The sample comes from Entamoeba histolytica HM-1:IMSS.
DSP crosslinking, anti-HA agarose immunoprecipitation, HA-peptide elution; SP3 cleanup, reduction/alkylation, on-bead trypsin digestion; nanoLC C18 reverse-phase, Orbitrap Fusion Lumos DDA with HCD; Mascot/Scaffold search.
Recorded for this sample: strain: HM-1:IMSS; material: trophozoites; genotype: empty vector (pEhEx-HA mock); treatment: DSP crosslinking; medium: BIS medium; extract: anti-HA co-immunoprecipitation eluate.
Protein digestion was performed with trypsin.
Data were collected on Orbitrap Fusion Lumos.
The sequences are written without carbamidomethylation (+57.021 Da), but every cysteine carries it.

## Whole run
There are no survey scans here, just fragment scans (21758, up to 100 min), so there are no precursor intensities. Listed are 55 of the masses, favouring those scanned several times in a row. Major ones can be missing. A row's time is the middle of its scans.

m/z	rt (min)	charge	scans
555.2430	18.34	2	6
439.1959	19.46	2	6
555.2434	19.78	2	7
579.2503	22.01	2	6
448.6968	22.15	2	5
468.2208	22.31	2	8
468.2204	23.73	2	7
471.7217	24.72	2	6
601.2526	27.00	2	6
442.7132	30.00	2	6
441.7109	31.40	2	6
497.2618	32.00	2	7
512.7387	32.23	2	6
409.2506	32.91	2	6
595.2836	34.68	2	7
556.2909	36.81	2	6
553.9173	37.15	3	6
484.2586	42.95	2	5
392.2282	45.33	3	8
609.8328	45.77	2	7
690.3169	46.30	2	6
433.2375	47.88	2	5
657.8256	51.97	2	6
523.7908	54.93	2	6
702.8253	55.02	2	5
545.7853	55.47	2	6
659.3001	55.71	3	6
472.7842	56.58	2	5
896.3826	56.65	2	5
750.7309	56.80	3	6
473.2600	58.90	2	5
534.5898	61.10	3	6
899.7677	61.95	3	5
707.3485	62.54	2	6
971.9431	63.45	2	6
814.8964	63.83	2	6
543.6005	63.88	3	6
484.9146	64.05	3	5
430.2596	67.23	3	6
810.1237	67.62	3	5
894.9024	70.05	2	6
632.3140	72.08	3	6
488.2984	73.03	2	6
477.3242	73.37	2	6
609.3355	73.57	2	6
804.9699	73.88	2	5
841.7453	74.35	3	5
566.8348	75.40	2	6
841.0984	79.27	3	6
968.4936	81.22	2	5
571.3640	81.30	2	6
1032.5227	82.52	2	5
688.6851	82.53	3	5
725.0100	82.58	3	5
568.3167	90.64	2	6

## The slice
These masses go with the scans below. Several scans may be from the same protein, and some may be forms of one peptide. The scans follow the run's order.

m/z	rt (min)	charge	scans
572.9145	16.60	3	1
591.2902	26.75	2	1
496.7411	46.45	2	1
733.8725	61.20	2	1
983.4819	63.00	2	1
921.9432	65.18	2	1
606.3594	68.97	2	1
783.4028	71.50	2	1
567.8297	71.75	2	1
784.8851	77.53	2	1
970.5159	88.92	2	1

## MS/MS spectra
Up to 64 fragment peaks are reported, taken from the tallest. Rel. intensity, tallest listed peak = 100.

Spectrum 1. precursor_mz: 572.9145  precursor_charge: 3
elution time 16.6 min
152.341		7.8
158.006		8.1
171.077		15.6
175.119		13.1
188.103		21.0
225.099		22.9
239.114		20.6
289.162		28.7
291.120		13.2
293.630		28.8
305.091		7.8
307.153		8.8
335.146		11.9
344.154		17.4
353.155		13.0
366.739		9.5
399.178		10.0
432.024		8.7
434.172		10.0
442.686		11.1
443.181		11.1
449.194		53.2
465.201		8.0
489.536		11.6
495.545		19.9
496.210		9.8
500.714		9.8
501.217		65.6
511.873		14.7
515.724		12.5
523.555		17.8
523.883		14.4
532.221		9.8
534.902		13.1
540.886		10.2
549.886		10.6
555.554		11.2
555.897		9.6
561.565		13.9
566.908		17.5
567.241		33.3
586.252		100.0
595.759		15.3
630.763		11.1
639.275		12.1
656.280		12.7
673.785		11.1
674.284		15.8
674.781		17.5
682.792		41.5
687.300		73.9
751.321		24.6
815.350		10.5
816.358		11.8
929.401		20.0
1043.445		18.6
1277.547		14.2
Shortlist:
1. NTHSSFNNQTHCGGR	very strong, 99%
Protein: Uncharacterized protein (EHI_036630, C4M5F9)
Peak annotations: y1 at 175.119, a2 at 188.103, y4++ at 225.099, internal TH at 239.114, y3 at 289.162, y5++ at 293.630, b3-H2O at 335.146, y6++ at 344.154, b3 at 353.155, y7-H2O++ at 399.178, b8-H2O++ at 442.686, b8-NH3++ at 443.181, y4 at 449.194, y8++ at 465.201, y13+++ at 501.217, b9++ at 515.724, y14+++ at 534.902, p-H2O+++ at 566.908, p-NH3+++ at 567.241, y5 at 586.252, y10++ at 595.759, y11-NH3++ at 630.763, y11++ at 639.275, b6-H2O at 656.280, y12-H2O++ at 673.785, b6 at 674.284, y12++ at 682.792, y6 at 687.300, y13++ at 751.321, y8 at 929.401, y9 at 1043.445, y11 at 1277.547

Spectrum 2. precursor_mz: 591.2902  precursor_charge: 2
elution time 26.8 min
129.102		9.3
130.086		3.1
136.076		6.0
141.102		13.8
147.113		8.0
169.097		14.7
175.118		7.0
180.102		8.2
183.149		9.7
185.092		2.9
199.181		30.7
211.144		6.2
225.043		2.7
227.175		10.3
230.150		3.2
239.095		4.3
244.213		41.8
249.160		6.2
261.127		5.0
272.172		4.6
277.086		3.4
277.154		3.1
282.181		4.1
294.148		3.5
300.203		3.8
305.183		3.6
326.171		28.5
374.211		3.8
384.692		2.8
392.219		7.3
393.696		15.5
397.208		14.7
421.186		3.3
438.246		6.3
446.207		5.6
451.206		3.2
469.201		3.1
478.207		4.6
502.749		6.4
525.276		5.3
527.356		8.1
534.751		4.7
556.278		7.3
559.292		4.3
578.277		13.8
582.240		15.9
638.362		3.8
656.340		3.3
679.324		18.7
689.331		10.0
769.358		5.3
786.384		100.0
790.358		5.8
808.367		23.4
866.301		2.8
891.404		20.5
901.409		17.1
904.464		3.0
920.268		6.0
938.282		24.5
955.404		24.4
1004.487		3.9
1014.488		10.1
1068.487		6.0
Shortlist:
1. ILM(ox)ETGESGTK	very strong, 99%
Protein: non-specific serine/threonine protein kinase (EHI_151950, C4LSN4)
Peak annotations: y1-H2O at 129.102, y1-NH3 at 130.086, y1 at 147.113, a2 at 199.181, b2 at 227.175, y2-H2O at 230.150, y5++ at 261.127, y3 at 305.183, b3 at 374.211, y4 at 392.219, y9-CH4SO++ at 446.207, y9-H2O++ at 469.201, y9++ at 478.207, y10-CH4SO++ at 502.749, y10++ at 534.751, p-CH4SO++ at 559.292, y6 at 578.277, y7 at 679.324, b7 at 790.358, y8 at 808.367, y9-CH4SO at 891.404, y9 at 955.404, y10-CH4SO at 1004.487, y10 at 1068.487
Looks chimeric with: APLDPGTNNQR [z=2] - b2 at 169.097, y1 at 175.118, b3 at 282.181, b4 at 397.208, y6 at 689.331, y7 at 786.384, y8 at 901.409

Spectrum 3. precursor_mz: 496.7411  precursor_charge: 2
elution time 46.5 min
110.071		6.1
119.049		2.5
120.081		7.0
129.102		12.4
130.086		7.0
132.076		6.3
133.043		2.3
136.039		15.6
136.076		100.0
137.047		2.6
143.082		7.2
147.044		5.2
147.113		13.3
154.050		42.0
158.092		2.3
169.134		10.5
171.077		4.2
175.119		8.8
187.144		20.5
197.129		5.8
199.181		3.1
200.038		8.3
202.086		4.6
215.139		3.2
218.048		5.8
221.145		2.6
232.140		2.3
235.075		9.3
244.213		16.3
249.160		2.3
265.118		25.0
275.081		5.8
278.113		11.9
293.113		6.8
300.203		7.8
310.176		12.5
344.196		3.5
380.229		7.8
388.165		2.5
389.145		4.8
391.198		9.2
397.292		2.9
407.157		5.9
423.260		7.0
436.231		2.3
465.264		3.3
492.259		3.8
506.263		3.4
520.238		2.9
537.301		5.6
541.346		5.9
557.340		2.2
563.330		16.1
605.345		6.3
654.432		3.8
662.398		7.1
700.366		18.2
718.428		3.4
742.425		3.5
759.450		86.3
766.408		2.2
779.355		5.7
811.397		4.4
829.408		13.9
Shortlist:
1. YEYNLYK	very strong, 99%
Protein: non-specific serine/threonine protein kinase (EHI_151950, C4LSN4)
Peak annotations: y1-H2O at 129.102, y1-NH3 at 130.086, immonium Y at 136.076, y1 at 147.113, a2 at 265.118, b2 at 293.113, y2 at 310.176, internal EYN-H2O at 389.145, internal YNL at 391.198, internal EYN at 407.157, y3 at 423.260, internal EYNL at 520.238, y4 at 537.301, y5 at 700.366, y6-H2O at 811.397, y6 at 829.408

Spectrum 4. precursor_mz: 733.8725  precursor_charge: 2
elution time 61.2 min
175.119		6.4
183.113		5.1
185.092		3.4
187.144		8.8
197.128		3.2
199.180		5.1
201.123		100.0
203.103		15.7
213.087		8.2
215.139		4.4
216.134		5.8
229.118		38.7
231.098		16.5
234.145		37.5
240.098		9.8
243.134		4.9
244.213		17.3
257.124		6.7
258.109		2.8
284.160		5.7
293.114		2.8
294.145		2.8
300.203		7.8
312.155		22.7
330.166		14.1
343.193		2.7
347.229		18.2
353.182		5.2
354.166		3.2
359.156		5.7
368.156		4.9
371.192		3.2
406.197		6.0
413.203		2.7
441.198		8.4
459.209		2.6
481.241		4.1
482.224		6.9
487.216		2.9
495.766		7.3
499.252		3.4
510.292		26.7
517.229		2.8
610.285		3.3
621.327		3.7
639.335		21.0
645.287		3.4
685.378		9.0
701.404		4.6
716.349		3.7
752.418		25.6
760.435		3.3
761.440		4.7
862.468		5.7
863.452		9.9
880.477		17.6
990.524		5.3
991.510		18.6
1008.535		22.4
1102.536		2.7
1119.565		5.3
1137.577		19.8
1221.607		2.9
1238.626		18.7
Shortlist:
1. DLTEQQLEYLSK	very strong, 99%
Protein: Uncharacterized protein (EHI_036630, C4M5F9)
Peak annotations: internal LT-CO at 187.144, internal LT-H2O at 197.128, a2 at 201.123, internal TE-CO at 203.103, internal TE-H2O at 213.087, internal LT at 215.139, y2-H2O at 216.134, b2 at 229.118, internal TE at 231.098, y2 at 234.145, internal EQ-H2O at 240.098, internal LE at 243.134, internal QQ at 257.124, internal EQ at 258.109, internal EY at 293.114, b3-H2O at 312.155, b3 at 330.166, y3 at 347.229, internal QLE-H2O at 353.182, internal TEQ at 359.156, internal QLE at 371.192, internal LEY at 406.197, b4-H2O at 441.198, b4 at 459.209, internal TEQQ at 487.216, y8-H2O++ at 495.766, internal EQQL at 499.252, y4 at 510.292, y5-H2O at 621.327, y5 at 639.335, y6 at 752.418, y7-H2O at 862.468, y7-NH3 at 863.452, y7 at 880.477, y8-H2O at 990.524, y8-NH3 at 991.510, y8 at 1008.535, y9-H2O at 1119.565, y9 at 1137.577, y10-NH3 at 1221.607, y10 at 1238.626

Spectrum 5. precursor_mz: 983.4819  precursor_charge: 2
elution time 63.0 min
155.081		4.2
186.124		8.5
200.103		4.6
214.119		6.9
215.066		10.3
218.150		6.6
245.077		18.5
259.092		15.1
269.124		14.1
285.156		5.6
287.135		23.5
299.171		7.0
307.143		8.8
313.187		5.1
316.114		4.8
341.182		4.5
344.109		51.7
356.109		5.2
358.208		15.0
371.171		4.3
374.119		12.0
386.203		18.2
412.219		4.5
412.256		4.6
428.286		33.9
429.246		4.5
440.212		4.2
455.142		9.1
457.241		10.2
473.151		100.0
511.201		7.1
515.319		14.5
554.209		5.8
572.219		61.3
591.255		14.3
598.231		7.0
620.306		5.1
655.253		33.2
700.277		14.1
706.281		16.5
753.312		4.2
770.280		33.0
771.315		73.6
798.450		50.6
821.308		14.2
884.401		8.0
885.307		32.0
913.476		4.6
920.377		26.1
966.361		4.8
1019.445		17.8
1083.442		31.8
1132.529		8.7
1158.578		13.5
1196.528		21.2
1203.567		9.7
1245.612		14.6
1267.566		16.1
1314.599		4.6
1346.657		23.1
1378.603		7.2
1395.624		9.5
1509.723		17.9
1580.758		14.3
Shortlist:
1. ATNVAYTSGSTDPWSPLAK	very strong, 99%
Protein: Serine carboxypeptidase (S28) family protein (EHI_054530, C4M2I4)
Peak annotations: b2-H2O at 155.081, y2 at 218.150, b3-H2O at 269.124, internal NVA at 285.156, b3 at 287.135, a4 at 358.208, internal PWS at 371.171, b4 at 386.203, y4 at 428.286, a5 at 429.246, b5-NH3 at 440.212, b5 at 457.241, y5 at 515.319, b6 at 620.306, y7 at 798.450, y8 at 913.476, y11 at 1158.578, y12 at 1245.612, y13 at 1346.657, y14 at 1509.723, y15 at 1580.758

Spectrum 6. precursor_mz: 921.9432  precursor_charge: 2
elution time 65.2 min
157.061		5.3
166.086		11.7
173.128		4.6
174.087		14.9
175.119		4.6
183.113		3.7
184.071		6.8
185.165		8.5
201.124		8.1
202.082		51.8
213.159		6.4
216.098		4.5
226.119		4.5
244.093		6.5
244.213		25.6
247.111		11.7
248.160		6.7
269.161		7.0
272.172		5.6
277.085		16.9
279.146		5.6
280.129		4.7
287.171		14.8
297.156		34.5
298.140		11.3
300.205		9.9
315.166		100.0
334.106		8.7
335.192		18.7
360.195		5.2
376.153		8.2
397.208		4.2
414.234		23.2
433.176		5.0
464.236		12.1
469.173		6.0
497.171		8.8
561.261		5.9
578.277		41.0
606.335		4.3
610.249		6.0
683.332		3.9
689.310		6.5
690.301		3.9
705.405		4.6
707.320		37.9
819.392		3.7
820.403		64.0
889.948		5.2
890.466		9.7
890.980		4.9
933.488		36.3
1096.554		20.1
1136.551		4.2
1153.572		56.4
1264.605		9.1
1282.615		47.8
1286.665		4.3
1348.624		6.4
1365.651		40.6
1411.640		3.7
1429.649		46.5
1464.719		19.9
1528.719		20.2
Shortlist:
1. NSLVM(ox)EGYILENESTK	very strong, 99%
Protein: Uncharacterized protein (EHI_036630, C4M5F9)
Peak annotations: internal SL-CO at 173.128, a2 at 174.087, internal SL-H2O at 183.113, b2-H2O at 184.071, internal LV-CO at 185.165, internal SL at 201.124, b2 at 202.082, internal LV at 213.159, internal EN-CO at 216.098, internal EN at 244.093, internal VM(ox) at 247.111, y2 at 248.160, internal M(ox)E at 277.085, a3 at 287.171, b3-H2O at 297.156, b3-NH3 at 298.140, b3 at 315.166, internal M(ox)EG at 334.106, y3 at 335.192, internal LVM(ox) at 360.195, internal VM(ox)E at 376.153, b4-NH3 at 397.208, b4 at 414.234, internal VM(ox)EG at 433.176, y4 at 464.236, internal M(ox)EGY at 497.171, y5 at 578.277, b7-CH4SO at 683.332, y6-H2O at 689.310, y6 at 707.320, y7 at 820.403, p-CH4SO++ at 889.948, y8 at 933.488, y9 at 1096.554, y10 at 1153.572, y11-H2O at 1264.605, y11 at 1282.615, y12-CH4SO at 1365.651, y12-H2O at 1411.640, y12 at 1429.649, y13-CH4SO at 1464.719, y13 at 1528.719

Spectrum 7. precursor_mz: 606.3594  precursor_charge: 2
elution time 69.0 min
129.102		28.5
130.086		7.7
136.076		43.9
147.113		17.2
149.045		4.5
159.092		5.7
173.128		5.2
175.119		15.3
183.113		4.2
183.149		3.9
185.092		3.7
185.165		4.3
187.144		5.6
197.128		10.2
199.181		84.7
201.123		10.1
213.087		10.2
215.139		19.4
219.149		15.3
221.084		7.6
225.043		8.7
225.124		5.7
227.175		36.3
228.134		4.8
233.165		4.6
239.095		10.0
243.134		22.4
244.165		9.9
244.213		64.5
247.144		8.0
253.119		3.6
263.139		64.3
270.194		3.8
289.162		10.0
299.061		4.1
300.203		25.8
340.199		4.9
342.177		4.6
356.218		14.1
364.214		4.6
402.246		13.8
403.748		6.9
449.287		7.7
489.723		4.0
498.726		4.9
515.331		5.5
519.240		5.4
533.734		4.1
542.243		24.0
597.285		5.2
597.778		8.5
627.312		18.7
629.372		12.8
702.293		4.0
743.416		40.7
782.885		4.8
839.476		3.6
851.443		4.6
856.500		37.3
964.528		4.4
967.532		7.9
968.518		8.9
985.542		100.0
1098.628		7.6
Shortlist:
1. LIEINNILNR	very strong, 99%
Protein: Phosphatidylinositol-glycan biosynthesis class O protein, putative (EHI_035390, C4LXX0)
Peak annotations: y1 at 175.119, a2 at 199.181, internal IE-CO at 215.139, internal IE-H2O at 225.124, b2 at 227.175, internal IN at 228.134, internal IE at 243.134, y2 at 289.162, internal INN at 342.177, b3 at 356.218, y3 at 402.246, y4 at 515.331, y5 at 629.372, y6 at 743.416, y7-NH3 at 839.476, y7 at 856.500, y8-H2O at 967.532, y8-NH3 at 968.518, y8 at 985.542, y9 at 1098.628

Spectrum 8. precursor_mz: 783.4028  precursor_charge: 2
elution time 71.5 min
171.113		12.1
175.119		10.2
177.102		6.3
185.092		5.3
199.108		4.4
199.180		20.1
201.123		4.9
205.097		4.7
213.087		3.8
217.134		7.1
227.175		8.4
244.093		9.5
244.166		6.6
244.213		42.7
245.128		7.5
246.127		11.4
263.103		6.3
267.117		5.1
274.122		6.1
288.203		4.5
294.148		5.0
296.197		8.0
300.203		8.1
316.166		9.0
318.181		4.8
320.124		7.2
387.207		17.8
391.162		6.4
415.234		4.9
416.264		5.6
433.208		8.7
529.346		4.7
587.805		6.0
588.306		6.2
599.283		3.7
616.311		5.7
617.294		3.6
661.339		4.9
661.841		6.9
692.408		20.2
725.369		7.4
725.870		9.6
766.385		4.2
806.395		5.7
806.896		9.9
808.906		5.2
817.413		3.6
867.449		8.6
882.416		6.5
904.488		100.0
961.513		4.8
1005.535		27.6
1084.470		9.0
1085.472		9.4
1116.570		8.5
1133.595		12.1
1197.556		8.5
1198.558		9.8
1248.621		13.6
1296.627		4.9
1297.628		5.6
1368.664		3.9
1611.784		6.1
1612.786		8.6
Shortlist:
1. LGFDQTPDYLQLR	very strong, 99%
Protein: non-specific serine/threonine protein kinase (EHI_151950, C4LSN4)
Peak annotations: b2 at 171.113, y1 at 175.119, y2 at 288.203, b3 at 318.181, internal GFD at 320.124, internal FDQ at 391.162, y3 at 416.264, b4 at 433.208, y4 at 529.346, internal PDYLQ at 617.294, y5 at 692.408, y7 at 904.488, y8 at 1005.535, y9-NH3 at 1116.570, y9 at 1133.595, y10 at 1248.621

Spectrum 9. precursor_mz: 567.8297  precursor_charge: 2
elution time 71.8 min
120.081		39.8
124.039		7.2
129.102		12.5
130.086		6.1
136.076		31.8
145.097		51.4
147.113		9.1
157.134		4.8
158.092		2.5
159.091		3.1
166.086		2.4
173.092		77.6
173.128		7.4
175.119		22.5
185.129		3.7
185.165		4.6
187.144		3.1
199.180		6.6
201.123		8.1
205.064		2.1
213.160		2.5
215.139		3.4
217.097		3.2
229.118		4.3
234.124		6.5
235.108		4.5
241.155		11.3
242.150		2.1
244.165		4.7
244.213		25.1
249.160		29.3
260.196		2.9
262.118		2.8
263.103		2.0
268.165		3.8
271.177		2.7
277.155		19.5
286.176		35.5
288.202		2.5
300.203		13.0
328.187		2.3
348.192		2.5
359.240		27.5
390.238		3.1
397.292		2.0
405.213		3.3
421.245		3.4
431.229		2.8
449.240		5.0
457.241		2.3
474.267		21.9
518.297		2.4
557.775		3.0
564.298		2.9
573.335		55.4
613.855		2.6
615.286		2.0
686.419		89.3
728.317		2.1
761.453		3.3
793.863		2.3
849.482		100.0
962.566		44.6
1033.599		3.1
Shortlist:
1. TALYLVDALR	very strong, 99%
Protein: Phosphatidylinositol-glycan biosynthesis class O protein, putative (EHI_035390, C4LXX0)
Peak annotations: immonium Y at 136.076, a2 at 145.097, internal AL-CO at 157.134, y1-NH3 at 158.092, b2 at 173.092, y1 at 175.119, internal AL at 185.129, internal LV-CO at 185.165, internal LV at 213.160, internal LY-CO at 249.160, b3-H2O at 268.165, y2-NH3 at 271.177, internal LY at 277.155, b3 at 286.176, y2 at 288.202, internal LVD at 328.187, internal ALY at 348.192, y3 at 359.240, internal LYL at 390.238, a4 at 421.245, b4-H2O at 431.229, b4 at 449.240, y4-NH3 at 457.241, y4 at 474.267, y5 at 573.335, y6 at 686.419, y7 at 849.482, y8 at 962.566, y9 at 1033.599

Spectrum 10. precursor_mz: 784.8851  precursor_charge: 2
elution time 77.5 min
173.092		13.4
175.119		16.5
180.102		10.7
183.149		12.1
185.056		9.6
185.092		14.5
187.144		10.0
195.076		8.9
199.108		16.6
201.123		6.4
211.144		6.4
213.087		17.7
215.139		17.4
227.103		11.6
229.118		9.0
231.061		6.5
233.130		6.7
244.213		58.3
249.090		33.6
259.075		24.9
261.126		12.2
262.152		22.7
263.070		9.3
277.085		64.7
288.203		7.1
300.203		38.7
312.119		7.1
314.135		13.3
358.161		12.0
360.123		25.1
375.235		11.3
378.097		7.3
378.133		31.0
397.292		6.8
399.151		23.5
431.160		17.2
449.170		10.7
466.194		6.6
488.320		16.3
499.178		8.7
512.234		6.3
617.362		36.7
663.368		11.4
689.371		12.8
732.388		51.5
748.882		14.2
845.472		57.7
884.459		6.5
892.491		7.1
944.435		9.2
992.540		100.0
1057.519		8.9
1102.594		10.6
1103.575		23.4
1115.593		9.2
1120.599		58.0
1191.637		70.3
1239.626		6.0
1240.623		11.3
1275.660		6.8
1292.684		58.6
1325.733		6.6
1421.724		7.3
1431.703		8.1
Shortlist:
1. M(ox)ETAQFIDELISR	very strong, 99%
Protein: Serine carboxypeptidase (S28) family protein (EHI_054530, C4M2I4)
Peak annotations: internal TA at 173.092, y1 at 175.119, internal IS at 201.123, b2-CH4SO at 213.087, internal ID at 229.118, a2 at 249.090, b2-H2O at 259.075, y2 at 262.152, b2 at 277.085, b3-CH4SO at 314.135, internal IDE at 358.161, b3-H2O at 360.123, y3 at 375.235, b3 at 378.133, b4-H2O at 431.160, b4 at 449.170, y4 at 488.320, y5 at 617.362, y6 at 732.388, y7 at 845.472, y8 at 992.540, y9-H2O at 1102.594, y9-NH3 at 1103.575, y9 at 1120.599, y10 at 1191.637, y11-NH3 at 1275.660, y11 at 1292.684, y12 at 1421.724

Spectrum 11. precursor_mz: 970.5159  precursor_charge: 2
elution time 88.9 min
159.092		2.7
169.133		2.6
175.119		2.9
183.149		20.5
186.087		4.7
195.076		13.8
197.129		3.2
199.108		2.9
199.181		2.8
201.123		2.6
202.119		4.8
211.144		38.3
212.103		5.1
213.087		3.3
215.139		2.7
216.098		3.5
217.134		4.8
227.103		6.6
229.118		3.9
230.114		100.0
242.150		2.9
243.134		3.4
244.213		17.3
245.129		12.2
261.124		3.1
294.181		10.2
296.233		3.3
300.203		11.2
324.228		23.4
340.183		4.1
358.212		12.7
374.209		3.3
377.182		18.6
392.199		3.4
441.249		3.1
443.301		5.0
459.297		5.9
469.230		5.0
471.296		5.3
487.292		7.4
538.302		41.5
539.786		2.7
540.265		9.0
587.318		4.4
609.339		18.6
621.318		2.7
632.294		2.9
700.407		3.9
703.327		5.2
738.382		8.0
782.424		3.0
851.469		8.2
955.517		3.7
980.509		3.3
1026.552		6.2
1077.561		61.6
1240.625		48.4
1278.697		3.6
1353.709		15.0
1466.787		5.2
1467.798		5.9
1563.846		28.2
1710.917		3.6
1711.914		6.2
Shortlist:
1. TQFPLIYPELEAPFFK	very strong, 99%
Protein: Sulfotransferase (EHI_114190, C4M426)
Peak annotations: internal PL-CO at 183.149, internal PE-CO at 199.108, a2 at 202.119, internal PL at 211.144, b2-H2O at 212.103, b2-NH3 at 213.087, internal EL-CO at 215.139, internal FP-CO at 217.134, internal PE at 227.103, b2 at 230.114, internal EL at 243.134, internal FP at 245.129, internal YP at 261.124, y2 at 294.181, internal PLI at 324.228, internal FPL at 358.212, internal IYP at 374.209, b3 at 377.182, internal PFF at 392.199, y3 at 441.249, internal PELE at 469.230, internal FPLI at 471.296, internal PLIY at 487.292, y4 at 538.302, internal PELEA at 540.265, b5 at 587.318, y5 at 609.339, b6 at 700.407, y6 at 738.382, y13++ at 782.424, y7 at 851.469, y8 at 980.509, y9 at 1077.561, y10 at 1240.625, y11 at 1353.709, y12 at 1466.787, y12 isotope at 1467.798, y13 at 1563.846, y14 at 1710.917, y14 isotope at 1711.914

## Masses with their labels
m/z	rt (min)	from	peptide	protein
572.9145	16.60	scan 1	NTHSSFNNQTHCGGR	Uncharacterized protein (C4M5F9)
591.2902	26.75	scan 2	ILM(ox)ETGESGTK	non-specific serine/threonine protein kinase (C4LSN4)
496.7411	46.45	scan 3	YEYNLYK	non-specific serine/threonine protein kinase (C4LSN4)
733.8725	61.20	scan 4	DLTEQQLEYLSK	Uncharacterized protein (C4M5F9)
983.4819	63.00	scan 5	ATNVAYTSGSTDPWSPLAK	Serine carboxypeptidase (S28) family protein (C4M2I4)
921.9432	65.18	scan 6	NSLVM(ox)EGYILENESTK	Uncharacterized protein (C4M5F9)
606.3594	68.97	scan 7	LIEINNILNR	Phosphatidylinositol-glycan biosynthesis class O protein, putative (C4LXX0)
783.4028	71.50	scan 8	LGFDQTPDYLQLR	non-specific serine/threonine protein kinase (C4LSN4)
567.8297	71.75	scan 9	TALYLVDALR	Phosphatidylinositol-glycan biosynthesis class O protein, putative (C4LXX0)
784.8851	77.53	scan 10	M(ox)ETAQFIDELISR	Serine carboxypeptidase (S28) family protein (C4M2I4)
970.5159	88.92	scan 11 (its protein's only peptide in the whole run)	TQFPLIYPELEAPFFK	Sulfotransferase (C4M426) (rests on one peptide)

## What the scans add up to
- Scans 1, 4 and 6: 3 peptides of Uncharacterized protein (EHI_036630, C4M5F9). These scans cover residues 19-33, 82-93 and 115-130 of its 153 residues.
- Scans 2, 3 and 8: 3 peptides of non-specific serine/threonine protein kinase (EHI_151950, C4LSN4). These scans cover residues 53-70 and 266-278 of its 335 residues.
- Scans 5 and 10: 2 peptides of Serine carboxypeptidase (S28) family protein (EHI_054530, C4M2I4). These scans cover residues 393-411 and 451-463 of its 466 residues.
- Scans 7 and 9: 2 peptides of Phosphatidylinositol-glycan biosynthesis class O protein, putative (EHI_035390, C4LXX0). These scans cover residues 71-80 and 257-266 of its 870 residues.